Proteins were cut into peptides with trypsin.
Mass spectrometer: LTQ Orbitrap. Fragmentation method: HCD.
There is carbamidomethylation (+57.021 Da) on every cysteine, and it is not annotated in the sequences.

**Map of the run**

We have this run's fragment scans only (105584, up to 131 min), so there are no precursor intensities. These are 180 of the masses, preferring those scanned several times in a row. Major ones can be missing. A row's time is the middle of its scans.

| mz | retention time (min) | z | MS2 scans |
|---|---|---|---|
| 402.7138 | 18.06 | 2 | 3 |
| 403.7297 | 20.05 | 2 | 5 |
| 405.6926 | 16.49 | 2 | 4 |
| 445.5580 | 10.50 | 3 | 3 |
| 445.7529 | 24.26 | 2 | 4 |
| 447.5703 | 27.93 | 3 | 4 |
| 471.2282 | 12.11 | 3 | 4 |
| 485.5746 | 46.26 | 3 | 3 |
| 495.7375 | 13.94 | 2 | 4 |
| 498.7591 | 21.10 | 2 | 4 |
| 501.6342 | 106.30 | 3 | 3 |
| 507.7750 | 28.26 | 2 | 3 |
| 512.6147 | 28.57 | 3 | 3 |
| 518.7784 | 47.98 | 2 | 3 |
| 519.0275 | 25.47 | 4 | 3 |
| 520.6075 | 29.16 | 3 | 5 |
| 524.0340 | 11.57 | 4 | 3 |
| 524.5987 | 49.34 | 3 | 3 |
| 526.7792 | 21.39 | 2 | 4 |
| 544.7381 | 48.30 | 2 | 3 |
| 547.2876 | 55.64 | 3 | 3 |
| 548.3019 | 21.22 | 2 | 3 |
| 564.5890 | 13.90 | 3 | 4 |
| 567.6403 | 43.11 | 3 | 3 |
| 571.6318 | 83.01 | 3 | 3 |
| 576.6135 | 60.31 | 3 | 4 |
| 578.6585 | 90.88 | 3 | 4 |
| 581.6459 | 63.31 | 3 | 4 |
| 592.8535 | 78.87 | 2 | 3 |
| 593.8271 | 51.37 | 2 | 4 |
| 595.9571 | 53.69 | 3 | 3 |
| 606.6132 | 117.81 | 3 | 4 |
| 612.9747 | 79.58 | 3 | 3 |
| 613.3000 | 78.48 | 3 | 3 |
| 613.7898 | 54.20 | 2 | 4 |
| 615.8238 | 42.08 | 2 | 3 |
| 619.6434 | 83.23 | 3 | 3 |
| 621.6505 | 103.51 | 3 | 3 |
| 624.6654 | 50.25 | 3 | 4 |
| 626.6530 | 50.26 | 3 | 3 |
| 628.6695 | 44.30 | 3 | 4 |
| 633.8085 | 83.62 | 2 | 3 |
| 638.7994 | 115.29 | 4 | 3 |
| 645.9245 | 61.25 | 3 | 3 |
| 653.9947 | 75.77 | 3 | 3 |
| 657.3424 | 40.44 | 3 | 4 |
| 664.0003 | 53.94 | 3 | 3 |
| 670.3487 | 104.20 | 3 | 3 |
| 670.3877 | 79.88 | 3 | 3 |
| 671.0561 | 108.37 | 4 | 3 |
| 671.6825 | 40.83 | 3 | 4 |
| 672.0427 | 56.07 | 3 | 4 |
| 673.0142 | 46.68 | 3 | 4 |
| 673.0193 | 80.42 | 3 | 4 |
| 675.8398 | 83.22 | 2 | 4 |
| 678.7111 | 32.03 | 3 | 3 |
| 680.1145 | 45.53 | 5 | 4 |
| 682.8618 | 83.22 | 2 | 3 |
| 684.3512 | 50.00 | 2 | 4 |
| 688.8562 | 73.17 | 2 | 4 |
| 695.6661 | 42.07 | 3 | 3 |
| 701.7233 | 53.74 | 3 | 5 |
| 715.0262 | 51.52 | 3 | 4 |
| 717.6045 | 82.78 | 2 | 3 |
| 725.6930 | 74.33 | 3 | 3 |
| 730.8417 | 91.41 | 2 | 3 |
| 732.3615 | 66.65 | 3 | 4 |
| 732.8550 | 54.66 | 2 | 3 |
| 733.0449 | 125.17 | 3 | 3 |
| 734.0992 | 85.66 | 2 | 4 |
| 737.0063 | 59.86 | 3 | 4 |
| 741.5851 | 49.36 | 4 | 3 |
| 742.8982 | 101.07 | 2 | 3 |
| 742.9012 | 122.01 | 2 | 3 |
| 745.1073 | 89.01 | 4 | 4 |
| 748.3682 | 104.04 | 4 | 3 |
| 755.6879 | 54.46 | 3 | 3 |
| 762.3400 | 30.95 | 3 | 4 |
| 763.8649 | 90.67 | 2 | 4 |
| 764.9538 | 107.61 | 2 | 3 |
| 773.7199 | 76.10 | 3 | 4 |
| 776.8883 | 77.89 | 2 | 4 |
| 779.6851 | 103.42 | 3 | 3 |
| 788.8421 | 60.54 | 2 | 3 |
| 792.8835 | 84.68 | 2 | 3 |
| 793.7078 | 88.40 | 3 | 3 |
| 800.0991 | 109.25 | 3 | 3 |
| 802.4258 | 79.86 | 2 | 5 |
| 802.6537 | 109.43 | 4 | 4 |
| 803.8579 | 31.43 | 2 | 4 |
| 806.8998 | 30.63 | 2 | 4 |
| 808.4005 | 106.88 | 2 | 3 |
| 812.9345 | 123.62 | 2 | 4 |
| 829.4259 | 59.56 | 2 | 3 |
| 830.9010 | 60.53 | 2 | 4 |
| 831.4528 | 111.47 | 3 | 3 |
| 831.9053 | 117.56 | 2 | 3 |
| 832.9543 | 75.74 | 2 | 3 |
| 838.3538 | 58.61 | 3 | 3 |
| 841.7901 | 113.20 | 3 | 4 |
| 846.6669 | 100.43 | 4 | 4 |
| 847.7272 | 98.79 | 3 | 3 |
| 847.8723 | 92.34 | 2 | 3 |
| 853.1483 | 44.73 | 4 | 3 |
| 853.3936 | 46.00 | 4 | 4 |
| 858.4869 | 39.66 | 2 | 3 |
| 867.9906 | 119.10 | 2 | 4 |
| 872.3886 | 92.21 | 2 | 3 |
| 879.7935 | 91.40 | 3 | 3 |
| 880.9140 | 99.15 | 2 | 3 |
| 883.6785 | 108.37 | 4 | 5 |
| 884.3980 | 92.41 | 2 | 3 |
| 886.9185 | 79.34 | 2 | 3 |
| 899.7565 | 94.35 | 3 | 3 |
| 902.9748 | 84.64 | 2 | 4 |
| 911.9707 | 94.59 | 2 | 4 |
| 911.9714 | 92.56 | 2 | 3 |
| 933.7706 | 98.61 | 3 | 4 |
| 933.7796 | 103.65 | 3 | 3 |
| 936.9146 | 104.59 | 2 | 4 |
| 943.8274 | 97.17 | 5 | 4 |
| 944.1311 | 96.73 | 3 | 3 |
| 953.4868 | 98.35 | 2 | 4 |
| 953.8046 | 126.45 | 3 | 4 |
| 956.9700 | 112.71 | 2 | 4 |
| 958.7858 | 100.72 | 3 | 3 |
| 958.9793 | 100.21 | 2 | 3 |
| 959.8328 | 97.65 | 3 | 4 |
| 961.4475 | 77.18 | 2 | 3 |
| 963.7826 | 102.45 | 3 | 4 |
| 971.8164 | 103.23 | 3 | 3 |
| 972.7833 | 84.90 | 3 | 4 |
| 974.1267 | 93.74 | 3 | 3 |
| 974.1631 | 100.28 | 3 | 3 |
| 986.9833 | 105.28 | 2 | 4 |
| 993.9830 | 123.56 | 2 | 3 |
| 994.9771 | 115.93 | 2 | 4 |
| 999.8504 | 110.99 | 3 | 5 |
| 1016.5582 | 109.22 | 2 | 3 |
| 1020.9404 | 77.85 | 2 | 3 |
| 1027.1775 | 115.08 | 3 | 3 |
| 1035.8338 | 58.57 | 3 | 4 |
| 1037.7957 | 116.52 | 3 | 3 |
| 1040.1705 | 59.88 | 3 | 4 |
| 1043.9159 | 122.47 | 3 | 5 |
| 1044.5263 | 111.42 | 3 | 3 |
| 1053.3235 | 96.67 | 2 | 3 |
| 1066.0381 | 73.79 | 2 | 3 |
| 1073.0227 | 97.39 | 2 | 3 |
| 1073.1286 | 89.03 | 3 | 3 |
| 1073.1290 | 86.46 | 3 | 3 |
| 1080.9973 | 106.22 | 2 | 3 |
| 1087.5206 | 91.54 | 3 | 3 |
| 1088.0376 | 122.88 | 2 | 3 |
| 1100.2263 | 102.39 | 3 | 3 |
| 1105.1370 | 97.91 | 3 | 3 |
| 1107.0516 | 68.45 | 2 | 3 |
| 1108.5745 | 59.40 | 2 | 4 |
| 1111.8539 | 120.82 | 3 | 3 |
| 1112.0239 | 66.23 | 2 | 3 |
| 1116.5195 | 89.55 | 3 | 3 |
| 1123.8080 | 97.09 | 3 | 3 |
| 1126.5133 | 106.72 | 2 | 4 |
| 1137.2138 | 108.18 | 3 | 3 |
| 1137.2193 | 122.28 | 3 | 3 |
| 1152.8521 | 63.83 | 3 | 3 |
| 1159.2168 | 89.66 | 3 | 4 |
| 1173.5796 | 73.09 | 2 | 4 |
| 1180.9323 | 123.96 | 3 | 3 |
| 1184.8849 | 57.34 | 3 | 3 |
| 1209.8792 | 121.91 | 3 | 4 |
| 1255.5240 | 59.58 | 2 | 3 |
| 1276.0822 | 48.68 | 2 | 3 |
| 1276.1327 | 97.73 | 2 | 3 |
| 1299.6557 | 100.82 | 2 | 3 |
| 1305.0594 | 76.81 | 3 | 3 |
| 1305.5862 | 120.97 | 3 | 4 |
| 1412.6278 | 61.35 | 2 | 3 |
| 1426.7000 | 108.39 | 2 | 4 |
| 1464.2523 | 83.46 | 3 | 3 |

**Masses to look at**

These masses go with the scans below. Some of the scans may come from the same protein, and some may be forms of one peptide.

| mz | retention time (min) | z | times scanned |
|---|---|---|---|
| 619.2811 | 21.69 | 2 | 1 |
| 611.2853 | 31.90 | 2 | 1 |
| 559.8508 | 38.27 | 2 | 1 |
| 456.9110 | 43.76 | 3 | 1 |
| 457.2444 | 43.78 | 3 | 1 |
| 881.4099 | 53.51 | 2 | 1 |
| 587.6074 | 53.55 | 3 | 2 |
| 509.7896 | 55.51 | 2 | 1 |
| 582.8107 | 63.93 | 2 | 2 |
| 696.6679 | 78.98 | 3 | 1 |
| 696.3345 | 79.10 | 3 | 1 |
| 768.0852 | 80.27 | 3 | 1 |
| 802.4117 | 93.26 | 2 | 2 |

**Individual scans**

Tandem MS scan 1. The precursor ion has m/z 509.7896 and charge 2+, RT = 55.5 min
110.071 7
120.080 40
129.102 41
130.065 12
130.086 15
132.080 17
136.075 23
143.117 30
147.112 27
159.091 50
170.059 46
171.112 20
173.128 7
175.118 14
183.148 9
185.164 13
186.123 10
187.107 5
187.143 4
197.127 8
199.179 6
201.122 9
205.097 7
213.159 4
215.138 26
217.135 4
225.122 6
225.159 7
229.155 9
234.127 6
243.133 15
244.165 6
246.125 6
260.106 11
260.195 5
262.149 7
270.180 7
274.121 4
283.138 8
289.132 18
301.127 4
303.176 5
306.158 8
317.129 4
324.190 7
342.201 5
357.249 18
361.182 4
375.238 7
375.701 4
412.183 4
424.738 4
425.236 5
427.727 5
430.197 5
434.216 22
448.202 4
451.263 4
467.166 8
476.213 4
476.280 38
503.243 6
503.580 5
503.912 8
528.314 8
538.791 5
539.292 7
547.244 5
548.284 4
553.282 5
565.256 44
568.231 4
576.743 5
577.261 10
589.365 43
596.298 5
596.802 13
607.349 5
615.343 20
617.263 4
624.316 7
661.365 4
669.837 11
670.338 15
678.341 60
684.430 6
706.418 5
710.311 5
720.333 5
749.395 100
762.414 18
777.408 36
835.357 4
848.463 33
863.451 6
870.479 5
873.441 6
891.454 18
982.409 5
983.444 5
Assignments: {"175.118": "y1", "262.149": "y2", "476.280": "y4", "589.365": "y5", "749.395": "y6", "848.463": "y7", "424.738": "y7 2+", "171.112": "b2", "270.180": "b3", "143.117": "a2"}
Proposed sequence: GLVCLTLSR
Confidence: near certain
Lower-ranked matches: none

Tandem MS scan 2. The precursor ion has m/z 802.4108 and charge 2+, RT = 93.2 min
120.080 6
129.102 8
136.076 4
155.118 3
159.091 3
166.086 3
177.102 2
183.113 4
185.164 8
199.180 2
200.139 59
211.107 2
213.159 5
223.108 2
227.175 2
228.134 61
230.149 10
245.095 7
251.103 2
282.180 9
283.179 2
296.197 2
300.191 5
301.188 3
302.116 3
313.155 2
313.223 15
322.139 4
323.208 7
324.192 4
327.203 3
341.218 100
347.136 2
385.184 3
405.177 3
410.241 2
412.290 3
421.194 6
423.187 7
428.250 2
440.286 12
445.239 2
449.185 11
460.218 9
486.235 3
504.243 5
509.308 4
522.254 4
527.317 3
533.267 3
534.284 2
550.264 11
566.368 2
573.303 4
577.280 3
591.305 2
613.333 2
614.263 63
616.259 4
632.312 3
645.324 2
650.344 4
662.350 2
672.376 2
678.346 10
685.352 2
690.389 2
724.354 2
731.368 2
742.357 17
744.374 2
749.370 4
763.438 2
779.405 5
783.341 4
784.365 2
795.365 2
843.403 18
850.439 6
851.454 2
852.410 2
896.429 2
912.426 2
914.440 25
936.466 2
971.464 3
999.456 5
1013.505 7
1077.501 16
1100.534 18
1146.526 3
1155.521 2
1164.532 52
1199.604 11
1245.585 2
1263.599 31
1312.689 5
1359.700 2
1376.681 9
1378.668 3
Assignments: {"166.086": "y1", "313.155": "y2", "914.440": "y8", "1077.501": "y9", "1164.532": "y10", "1263.599": "y11", "632.312": "y11 2+", "1376.681": "y12", "228.134": "b2", "341.218": "b3", "440.286": "b4", "527.317": "b5", "690.389": "b6", "896.429": "y8-H2O", "1146.526": "y10-H2O", "1245.585": "y11-H2O", "211.107": "b2-NH3", "323.208": "b3-H2O", "324.192": "b3-NH3", "509.308": "b5-H2O", "672.376": "b6-H2O", "200.139": "a2", "313.223": "a3", "412.290": "a4", "185.164": "int LV-CO", "199.180": "int LL-CO", "213.159": "int LV", "223.108": "int SY-CO", "227.175": "int LL", "230.149": "int TK", "251.103": "int SY", "282.180": "int LVS-H2O", "300.191": "int LVS", "327.203": "int TKP", "120.080": "F immonium", "136.076": "Y immonium"}
Proposed sequence: NLLVSYSTKPMGFF
Confidence: near certain
Lower-ranked matches: none

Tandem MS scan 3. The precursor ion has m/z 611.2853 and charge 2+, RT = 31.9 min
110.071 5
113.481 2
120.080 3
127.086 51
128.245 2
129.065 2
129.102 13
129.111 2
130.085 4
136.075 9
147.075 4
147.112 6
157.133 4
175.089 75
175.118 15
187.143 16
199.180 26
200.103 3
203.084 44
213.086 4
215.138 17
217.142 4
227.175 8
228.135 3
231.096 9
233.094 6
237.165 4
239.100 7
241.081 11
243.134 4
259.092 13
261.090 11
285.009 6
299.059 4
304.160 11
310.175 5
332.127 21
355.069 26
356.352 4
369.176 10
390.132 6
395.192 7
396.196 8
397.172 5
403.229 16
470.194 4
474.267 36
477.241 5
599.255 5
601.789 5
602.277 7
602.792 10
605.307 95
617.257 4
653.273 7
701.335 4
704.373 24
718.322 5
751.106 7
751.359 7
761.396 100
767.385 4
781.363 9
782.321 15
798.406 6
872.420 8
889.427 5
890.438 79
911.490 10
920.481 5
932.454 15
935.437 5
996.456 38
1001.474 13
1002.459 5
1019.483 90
Assignments: {"175.118": "y1", "304.160": "y2", "403.229": "y3", "474.267": "y4", "605.307": "y5", "704.373": "y6", "761.396": "y7", "890.438": "y8", "1019.483": "y9", "203.084": "b2", "332.127": "b3", "617.257": "b6", "872.420": "y8-H2O", "1001.474": "y9-H2O", "1002.459": "y9-NH3", "599.255": "b6-H2O", "175.089": "a2", "602.277": "prec-H2O 2+", "231.096": "int EE-CO", "233.094": "int ME-CO", "241.081": "int EE-H2O", "259.092": "int EE", "261.090": "int ME", "390.132": "int MEE"}
Proposed sequence: AMEEGVMAVER
Confidence: near certain
Lower-ranked matches: none

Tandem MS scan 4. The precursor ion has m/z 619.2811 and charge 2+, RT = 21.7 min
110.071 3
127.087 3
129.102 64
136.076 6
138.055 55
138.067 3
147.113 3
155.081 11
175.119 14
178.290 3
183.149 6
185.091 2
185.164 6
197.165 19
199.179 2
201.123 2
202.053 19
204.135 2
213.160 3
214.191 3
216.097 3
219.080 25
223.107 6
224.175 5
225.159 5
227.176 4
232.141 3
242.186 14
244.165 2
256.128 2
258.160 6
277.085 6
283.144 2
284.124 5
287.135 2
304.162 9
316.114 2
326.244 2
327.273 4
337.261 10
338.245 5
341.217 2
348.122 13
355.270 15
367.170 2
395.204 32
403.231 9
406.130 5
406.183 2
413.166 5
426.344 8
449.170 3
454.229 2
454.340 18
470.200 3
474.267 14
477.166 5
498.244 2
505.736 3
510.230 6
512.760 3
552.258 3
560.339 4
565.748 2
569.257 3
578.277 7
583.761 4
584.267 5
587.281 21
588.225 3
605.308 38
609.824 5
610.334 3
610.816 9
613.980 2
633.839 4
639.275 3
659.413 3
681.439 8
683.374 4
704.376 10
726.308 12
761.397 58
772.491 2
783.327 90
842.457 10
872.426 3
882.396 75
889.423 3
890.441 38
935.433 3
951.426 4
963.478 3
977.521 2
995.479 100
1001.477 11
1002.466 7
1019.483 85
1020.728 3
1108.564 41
Relative to scan 3, this peptide measures about 15.99 Da heavier. Shared peaks include that scan's y2, y3, y4, y5, y6, y7, y8 and y9. Moved by the same mass: scan 3's b2 to 219.080, b3 to 348.122.
Assignments: {"175.119": "y1", "304.162": "y2", "403.231": "y3", "474.267": "y4", "605.308": "y5", "704.376": "y6", "761.397": "y7", "890.441": "y8", "1019.483": "y9", "583.761": "y10 2+", "219.080": "b2", "348.122": "b3", "477.166": "b4", "287.135": "y2-NH3", "872.426": "y8-H2O", "1001.477": "y9-H2O", "155.081": "b2-CH4SO", "284.124": "b3-CH4SO", "413.166": "b4-CH4SO", "569.257": "b6-CH4SO", "449.170": "a4", "587.281": "prec-CH4SO 2+", "316.114": "int EEG", "406.130": "int M(ox)EE", "584.267": "y10 2+ 13C"}
Proposed sequence: AM(ox)EEGVMAVER
Confidence: near certain
Lower-ranked matches: none

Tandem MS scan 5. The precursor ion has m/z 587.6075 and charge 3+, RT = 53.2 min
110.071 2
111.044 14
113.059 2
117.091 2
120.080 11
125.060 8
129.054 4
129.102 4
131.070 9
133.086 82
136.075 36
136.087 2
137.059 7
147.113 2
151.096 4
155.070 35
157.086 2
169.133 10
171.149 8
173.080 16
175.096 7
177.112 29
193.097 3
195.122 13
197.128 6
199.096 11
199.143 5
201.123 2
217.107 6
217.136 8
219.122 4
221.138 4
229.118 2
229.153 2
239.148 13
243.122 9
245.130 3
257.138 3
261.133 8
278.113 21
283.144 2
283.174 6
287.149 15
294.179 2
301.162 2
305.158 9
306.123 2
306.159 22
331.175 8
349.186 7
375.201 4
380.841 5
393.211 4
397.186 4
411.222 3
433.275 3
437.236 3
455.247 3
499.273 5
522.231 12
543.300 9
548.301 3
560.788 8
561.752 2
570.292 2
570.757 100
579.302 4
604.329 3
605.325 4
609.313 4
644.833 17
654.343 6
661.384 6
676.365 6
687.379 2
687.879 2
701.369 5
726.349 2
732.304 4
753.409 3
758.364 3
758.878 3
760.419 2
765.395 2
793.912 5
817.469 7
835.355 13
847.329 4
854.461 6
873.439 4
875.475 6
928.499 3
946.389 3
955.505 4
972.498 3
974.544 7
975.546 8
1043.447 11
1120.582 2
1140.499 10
Assignments: {"306.159": "y2", "732.304": "y6", "847.329": "y7", "946.389": "y8", "1043.447": "y9", "1140.499": "y10", "570.757": "y10 2+", "278.113": "b3", "522.231": "b5", "561.752": "y10-H2O 2+", "294.179": "int PVP", "605.325": "int PVPPVD", "110.071": "H immonium", "120.080": "F immonium", "136.075": "Y immonium"}
Proposed sequence: GGYFPVPPVDSSHDMR
Confidence: near certain
Lower-ranked matches: none

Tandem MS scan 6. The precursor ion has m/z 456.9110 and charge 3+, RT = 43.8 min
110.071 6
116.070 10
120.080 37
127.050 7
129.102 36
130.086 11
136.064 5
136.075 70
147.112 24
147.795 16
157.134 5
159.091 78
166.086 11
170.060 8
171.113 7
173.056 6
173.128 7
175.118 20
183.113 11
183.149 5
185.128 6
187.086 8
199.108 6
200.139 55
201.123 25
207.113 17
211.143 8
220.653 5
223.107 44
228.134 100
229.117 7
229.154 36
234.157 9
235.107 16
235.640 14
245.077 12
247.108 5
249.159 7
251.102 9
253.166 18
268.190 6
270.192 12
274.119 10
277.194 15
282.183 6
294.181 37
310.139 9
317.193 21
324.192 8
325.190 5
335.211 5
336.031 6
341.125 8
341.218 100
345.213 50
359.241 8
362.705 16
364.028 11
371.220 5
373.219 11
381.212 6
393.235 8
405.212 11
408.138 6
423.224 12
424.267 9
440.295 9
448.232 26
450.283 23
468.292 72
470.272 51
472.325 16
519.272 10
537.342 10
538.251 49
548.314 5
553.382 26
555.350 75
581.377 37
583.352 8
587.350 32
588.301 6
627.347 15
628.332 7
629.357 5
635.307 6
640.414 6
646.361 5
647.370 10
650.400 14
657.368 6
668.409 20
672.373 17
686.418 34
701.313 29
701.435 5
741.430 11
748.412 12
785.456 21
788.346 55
Assignments: {"147.112": "y1", "294.181": "y2", "423.224": "y3", "538.251": "y4", "701.313": "y5", "788.346": "y6", "270.192": "b2", "468.292": "b4", "581.377": "b5", "668.409": "b6", "129.102": "y1-H2O", "130.086": "y1-NH3", "405.212": "y3-H2O", "253.166": "b2-NH3", "175.118": "b3-H2O 2+", "450.283": "b4-H2O", "282.183": "b5-H2O 2+", "650.400": "b6-H2O", "440.295": "a4", "553.382": "a5", "640.414": "a6", "408.138": "int YDE", "120.080": "F immonium", "136.075": "Y immonium"}
Proposed sequence: IRPTLSYDEFK
Confidence: near certain
Lower-ranked matches: none

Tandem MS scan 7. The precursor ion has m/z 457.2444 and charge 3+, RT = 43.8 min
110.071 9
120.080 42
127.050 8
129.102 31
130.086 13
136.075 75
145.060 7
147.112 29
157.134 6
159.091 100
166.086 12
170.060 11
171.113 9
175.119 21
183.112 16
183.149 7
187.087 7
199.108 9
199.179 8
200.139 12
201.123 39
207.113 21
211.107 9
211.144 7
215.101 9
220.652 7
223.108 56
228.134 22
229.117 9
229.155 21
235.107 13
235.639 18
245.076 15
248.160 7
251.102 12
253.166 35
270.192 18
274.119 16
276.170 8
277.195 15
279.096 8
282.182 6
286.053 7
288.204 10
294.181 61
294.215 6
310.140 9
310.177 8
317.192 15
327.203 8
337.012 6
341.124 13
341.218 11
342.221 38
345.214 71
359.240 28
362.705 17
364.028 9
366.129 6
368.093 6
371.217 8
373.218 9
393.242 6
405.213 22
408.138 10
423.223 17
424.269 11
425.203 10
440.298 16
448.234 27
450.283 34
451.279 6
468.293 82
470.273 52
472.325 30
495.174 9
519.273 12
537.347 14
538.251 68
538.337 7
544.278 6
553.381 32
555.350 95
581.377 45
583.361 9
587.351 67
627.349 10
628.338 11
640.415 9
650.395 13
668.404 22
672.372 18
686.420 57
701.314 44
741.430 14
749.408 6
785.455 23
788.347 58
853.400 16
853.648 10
Assignments: {"147.112": "y1", "294.181": "y2", "423.223": "y3", "538.251": "y4", "701.314": "y5", "788.347": "y6", "270.192": "b2", "468.293": "b4", "581.377": "b5", "668.404": "b6", "129.102": "y1-H2O", "130.086": "y1-NH3", "276.170": "y2-H2O", "405.213": "y3-H2O", "253.166": "b2-NH3", "175.119": "b3-H2O 2+", "450.283": "b4-H2O", "650.395": "b6-H2O", "440.298": "a4", "553.381": "a5", "640.415": "a6", "366.129": "int SYD", "408.138": "int YDE", "495.174": "int SYDE", "120.080": "F immonium", "136.075": "Y immonium"}
Proposed sequence: IRPTLSYDEFK with an M+1 precursor
Confidence: near certain
Lower-ranked matches: none

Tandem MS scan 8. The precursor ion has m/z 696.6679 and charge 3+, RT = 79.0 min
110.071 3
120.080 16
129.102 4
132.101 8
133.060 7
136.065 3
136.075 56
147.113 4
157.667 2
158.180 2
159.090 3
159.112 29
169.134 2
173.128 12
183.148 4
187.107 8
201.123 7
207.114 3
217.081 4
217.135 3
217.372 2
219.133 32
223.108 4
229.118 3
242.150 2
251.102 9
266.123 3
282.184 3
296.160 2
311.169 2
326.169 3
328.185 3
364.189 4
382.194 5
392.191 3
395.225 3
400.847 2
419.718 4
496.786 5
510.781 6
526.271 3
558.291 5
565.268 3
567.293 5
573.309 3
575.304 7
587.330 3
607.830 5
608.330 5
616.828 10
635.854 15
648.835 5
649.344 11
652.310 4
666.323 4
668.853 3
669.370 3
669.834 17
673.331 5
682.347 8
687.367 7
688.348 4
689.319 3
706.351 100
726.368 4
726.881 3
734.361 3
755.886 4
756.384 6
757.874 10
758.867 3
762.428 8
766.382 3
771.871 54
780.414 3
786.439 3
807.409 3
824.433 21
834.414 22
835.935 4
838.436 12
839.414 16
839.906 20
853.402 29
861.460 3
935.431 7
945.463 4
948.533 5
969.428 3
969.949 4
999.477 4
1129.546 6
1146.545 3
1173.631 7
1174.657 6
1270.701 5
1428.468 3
Assignments: {"132.101": "y1", "219.133": "y2", "382.194": "y3", "687.367": "b6", "824.433": "b7", "510.781": "b9 2+", "575.304": "b10 2+", "648.835": "b11 2+", "706.351": "b12 2+", "771.871": "b13 2+", "853.402": "b14 2+", "201.123": "y2-H2O", "364.189": "y3-H2O", "669.370": "b6-H2O", "807.409": "b7-NH3", "223.108": "int YS-CO", "229.118": "int VE", "251.102": "int YS", "326.169": "int PVE", "110.071": "H immonium", "120.080": "F immonium", "136.075": "Y immonium"}
Proposed sequence: RLNTTTHPVEFDMYYSL with an M+1 precursor
Confidence: near certain
Lower-ranked matches: none

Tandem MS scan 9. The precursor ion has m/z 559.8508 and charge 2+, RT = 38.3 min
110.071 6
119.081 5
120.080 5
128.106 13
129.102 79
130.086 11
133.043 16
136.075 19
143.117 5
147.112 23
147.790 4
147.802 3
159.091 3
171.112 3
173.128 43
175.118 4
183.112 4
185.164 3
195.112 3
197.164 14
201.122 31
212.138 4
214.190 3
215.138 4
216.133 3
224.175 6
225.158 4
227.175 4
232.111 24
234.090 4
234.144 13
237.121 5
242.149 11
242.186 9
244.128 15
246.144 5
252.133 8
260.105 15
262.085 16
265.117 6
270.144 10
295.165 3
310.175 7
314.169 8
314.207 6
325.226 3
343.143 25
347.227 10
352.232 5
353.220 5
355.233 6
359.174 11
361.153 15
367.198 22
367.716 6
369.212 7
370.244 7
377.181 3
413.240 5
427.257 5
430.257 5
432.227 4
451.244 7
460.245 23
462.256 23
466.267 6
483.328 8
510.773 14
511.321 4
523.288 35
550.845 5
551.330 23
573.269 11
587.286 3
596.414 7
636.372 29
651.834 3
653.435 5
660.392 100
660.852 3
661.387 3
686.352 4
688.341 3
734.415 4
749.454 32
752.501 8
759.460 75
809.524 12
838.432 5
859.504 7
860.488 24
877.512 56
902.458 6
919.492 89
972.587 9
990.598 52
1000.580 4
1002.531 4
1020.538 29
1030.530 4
Assignments: {"147.112": "y1", "310.175": "y2", "367.198": "y3", "466.267": "y4", "523.288": "y5", "636.372": "y6", "749.454": "y7", "877.512": "y8", "990.598": "y9", "242.186": "b2", "370.244": "b3", "483.328": "b4", "596.414": "b5", "653.435": "b6", "752.501": "b7", "809.524": "b8", "972.587": "b9", "129.102": "y1-H2O", "130.086": "y1-NH3", "860.488": "y8-NH3", "224.175": "b2-H2O", "225.158": "b2-NH3", "352.232": "b3-H2O", "353.220": "b3-NH3", "214.190": "a2", "550.845": "prec-H2O 2+", "355.233": "int LQL", "377.181": "int GVGY", "136.075": "Y immonium"}
Proposed sequence: KLQLIGVGYK
Confidence: near certain
Lower-ranked matches: none
Looks chimeric with: VTCVVVDISK (2+), giving b2 201.122, y2 234.144, y3 347.227, b3 361.153, y4 462.256, y6 660.392, y7 759.460, y8 919.492, y9 1020.538

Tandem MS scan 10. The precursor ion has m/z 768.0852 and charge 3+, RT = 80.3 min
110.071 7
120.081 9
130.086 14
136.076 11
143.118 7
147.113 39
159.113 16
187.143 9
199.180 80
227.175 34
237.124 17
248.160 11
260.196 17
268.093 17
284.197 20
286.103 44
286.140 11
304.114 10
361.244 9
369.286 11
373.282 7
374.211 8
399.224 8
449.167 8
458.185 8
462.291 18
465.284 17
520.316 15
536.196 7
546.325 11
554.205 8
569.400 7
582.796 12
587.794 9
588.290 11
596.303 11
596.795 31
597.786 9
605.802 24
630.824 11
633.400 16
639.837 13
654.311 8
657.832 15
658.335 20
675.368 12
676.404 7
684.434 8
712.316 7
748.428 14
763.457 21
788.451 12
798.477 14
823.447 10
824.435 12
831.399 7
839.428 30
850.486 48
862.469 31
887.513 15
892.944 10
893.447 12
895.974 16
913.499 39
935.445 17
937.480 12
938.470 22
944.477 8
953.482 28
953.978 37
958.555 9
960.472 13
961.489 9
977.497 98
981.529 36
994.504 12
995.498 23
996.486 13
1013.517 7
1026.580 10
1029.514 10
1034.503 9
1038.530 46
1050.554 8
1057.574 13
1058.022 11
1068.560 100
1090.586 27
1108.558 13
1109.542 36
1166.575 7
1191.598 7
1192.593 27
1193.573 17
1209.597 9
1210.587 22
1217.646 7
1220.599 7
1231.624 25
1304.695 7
Assignments: {"147.113": "y1", "546.325": "y5", "675.368": "y6", "788.451": "y7", "887.513": "y8", "958.555": "y9", "1217.646": "y11", "1304.695": "y12", "839.428": "y16 2+", "895.974": "y17 2+", "953.482": "y18 2+", "1038.530": "y20 2+", "227.175": "b2", "284.197": "b3", "130.086": "y1-NH3", "658.335": "y6-NH3", "520.316": "y10-H2O 2+", "944.477": "y18-H2O 2+", "981.529": "b10-NH3", "1068.560": "b11-NH3", "199.180": "a2", "286.140": "int GID", "399.224": "int IGID", "953.978": "y18 2+ 13C"}
Proposed sequence: IIGIDLGTTNSCVAVLEGDKVK
Confidence: near certain
Lower-ranked matches: none

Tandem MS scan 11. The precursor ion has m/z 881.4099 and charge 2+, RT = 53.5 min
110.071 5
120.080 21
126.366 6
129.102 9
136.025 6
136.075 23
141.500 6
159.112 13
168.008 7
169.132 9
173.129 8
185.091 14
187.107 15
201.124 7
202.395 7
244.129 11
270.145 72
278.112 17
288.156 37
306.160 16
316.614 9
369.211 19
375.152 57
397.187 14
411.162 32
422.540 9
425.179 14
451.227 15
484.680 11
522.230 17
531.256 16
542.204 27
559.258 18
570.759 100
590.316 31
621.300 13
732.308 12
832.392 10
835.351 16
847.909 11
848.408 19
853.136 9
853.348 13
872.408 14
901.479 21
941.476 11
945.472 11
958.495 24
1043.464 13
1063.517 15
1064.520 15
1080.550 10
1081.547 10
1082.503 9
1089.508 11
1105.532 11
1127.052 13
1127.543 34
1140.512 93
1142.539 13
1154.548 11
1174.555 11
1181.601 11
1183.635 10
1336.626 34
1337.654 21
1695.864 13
Assignments: {"306.160": "y2", "732.308": "y6", "1043.464": "y9", "1140.512": "y10", "570.759": "y10 2+", "1336.626": "y12", "278.112": "b3", "425.179": "b4", "522.230": "b5", "621.300": "b6", "397.187": "a4", "872.408": "prec-NH3 2+", "110.071": "H immonium", "120.080": "F immonium", "136.075": "Y immonium"}
Proposed sequence: GGYFPVPPVDSSHDMR with an M+1 precursor
Confidence: very likely
Lower-ranked matches: none

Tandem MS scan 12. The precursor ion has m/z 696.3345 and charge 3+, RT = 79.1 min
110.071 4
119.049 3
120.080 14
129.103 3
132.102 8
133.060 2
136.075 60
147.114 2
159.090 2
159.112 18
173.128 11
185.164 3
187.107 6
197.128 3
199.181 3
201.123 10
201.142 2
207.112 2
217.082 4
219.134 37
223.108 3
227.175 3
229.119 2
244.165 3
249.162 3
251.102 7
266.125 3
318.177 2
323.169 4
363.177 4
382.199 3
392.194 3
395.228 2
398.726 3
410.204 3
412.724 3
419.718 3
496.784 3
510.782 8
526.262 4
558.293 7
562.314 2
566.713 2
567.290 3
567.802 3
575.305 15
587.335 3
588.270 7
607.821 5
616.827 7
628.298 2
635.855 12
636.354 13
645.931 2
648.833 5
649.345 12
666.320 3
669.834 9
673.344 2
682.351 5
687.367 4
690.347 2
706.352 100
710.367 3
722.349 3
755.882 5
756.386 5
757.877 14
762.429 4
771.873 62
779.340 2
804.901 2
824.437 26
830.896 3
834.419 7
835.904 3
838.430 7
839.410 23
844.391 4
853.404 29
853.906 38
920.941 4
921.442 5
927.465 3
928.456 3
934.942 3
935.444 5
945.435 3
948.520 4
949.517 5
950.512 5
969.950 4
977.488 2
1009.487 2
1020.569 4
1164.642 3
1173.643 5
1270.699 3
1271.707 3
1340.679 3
Assignments: {"132.102": "y1", "219.134": "y2", "382.199": "y3", "824.437": "b7", "412.724": "b7 2+", "1020.569": "b9", "510.782": "b9 2+", "575.305": "b10 2+", "648.833": "b11 2+", "706.352": "b12 2+", "771.873": "b13 2+", "853.404": "b14 2+", "934.942": "b15 2+", "201.123": "y2-H2O", "844.391": "b14-H2O 2+", "969.950": "b16-NH3 2+", "197.128": "int PV", "223.108": "int YS-CO", "229.119": "int VE", "251.102": "int YS", "588.270": "int PVEFD", "110.071": "H immonium", "120.080": "F immonium", "136.075": "Y immonium", "853.906": "b14 2+ 13C", "935.444": "b15 2+ 13C"}
Proposed sequence: RLNTTTHPVEFDMYYSL
Confidence: near certain
Lower-ranked matches: none

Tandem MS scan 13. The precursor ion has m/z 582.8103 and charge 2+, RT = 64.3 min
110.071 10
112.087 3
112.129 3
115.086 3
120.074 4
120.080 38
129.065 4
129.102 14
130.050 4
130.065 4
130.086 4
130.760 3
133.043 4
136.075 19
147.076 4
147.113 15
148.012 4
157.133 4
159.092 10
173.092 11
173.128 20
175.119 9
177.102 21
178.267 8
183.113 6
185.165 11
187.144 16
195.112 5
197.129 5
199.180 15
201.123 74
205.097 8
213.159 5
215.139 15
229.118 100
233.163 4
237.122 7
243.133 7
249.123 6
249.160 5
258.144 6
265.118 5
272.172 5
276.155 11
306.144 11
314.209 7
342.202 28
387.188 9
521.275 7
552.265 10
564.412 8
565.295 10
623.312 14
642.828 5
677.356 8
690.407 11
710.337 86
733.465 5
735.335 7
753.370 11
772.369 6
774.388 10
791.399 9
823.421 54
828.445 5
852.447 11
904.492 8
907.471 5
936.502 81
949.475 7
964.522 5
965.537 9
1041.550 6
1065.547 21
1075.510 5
Assignments: {"147.113": "y1", "276.155": "y2", "552.265": "y4", "710.337": "y6", "823.421": "y7", "936.502": "y8", "1065.547": "y9", "229.118": "b2", "342.202": "b3", "129.102": "y1-H2O", "130.086": "y1-NH3", "258.144": "y2-H2O", "387.188": "y3-H2O", "201.123": "a2", "314.209": "a3", "215.139": "int EL-CO", "243.133": "int EL", "306.144": "int SAF", "120.080": "F immonium"}
Proposed sequence: VELISAFEEK
Confidence: near certain
Lower-ranked matches: none

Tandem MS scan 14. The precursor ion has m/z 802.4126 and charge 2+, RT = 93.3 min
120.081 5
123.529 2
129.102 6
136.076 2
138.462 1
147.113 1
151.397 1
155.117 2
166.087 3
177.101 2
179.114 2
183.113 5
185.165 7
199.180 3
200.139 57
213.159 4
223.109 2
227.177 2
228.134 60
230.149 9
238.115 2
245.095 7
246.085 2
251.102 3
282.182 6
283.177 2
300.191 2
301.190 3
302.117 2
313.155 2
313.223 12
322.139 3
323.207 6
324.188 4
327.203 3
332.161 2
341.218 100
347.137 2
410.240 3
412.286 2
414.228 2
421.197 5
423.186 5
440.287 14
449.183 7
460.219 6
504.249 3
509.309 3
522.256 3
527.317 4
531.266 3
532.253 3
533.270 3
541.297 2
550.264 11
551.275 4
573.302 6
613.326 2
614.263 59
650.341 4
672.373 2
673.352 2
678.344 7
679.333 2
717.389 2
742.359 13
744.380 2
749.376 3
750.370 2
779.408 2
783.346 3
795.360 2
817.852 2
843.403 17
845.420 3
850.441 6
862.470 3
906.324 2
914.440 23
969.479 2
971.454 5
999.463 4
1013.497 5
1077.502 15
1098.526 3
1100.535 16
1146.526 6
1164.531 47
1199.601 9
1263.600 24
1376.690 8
Same precursor as scan 2 and at about the same time. Recurring here: that scan's b5, y1, y2, y8, y9, y10, y11 and y12.
Assignments: {"166.087": "y1", "313.155": "y2", "914.440": "y8", "1077.502": "y9", "1164.531": "y10", "1263.600": "y11", "1376.690": "y12", "228.134": "b2", "341.218": "b3", "440.287": "b4", "527.317": "b5", "1146.526": "y10-H2O", "323.207": "b3-H2O", "324.188": "b3-NH3", "509.309": "b5-H2O", "672.373": "b6-H2O", "673.352": "b6-NH3", "200.139": "a2", "313.223": "a3", "185.165": "int LV-CO", "199.180": "int LL-CO", "213.159": "int LV", "223.109": "int SY-CO", "227.177": "int LL", "230.149": "int TK", "251.102": "int SY", "282.182": "int LVS-H2O", "300.191": "int LVS", "327.203": "int TKP", "120.081": "F immonium", "136.076": "Y immonium"}
Proposed sequence: NLLVSYSTKPMGFF
Confidence: near certain
Lower-ranked matches: none

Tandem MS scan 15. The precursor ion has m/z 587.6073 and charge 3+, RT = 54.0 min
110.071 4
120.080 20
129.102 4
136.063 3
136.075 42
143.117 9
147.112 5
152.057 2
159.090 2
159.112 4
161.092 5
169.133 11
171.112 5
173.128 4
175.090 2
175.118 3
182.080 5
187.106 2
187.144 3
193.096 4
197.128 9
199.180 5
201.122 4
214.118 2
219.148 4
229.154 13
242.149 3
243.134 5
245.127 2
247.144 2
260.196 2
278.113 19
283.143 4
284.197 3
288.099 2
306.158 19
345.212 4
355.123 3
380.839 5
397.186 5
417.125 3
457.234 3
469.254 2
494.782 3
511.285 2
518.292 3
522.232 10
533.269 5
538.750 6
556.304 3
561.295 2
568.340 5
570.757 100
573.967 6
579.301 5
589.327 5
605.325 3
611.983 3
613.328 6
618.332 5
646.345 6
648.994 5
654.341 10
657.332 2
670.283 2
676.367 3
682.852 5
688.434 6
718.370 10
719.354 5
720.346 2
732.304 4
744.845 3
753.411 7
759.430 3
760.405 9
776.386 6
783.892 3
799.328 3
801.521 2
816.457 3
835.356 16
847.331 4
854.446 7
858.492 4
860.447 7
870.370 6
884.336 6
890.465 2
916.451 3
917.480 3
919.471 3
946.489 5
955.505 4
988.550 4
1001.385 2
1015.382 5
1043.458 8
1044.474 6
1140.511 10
Same precursor as scan 5. Recurring here: that scan's b3, b5, y2, y6, y7, y9, y10 and y10 2+.
Assignments: {"175.118": "y1", "306.158": "y2", "732.304": "y6", "847.331": "y7", "1043.458": "y9", "1140.511": "y10", "570.757": "y10 2+", "278.113": "b3", "522.232": "b5", "605.325": "int PVPPVD", "110.071": "H immonium", "120.080": "F immonium", "136.075": "Y immonium"}
Proposed sequence: GGYFPVPPVDSSHDMR
Confidence: near certain
Lower-ranked matches: none

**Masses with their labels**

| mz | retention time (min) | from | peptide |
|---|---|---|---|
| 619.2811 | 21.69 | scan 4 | AM(ox)EEGVMAVER |
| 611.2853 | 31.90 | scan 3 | AMEEGVMAVER |
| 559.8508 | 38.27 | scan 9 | KLQLIGVGYK |
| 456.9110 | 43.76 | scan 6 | IRPTLSYDEFK |
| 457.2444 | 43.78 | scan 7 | IRPTLSYDEFK with an M+1 precursor |
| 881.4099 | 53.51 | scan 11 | GGYFPVPPVDSSHDMR with an M+1 precursor |
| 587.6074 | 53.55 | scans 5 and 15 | GGYFPVPPVDSSHDMR |
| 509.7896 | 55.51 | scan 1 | GLVCLTLSR |
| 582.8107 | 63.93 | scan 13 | VELISAFEEK |
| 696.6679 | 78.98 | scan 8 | RLNTTTHPVEFDMYYSL with an M+1 precursor |
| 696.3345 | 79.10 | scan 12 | RLNTTTHPVEFDMYYSL |
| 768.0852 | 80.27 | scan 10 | IIGIDLGTTNSCVAVLEGDKVK |
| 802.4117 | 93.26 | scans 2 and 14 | NLLVSYSTKPMGFF |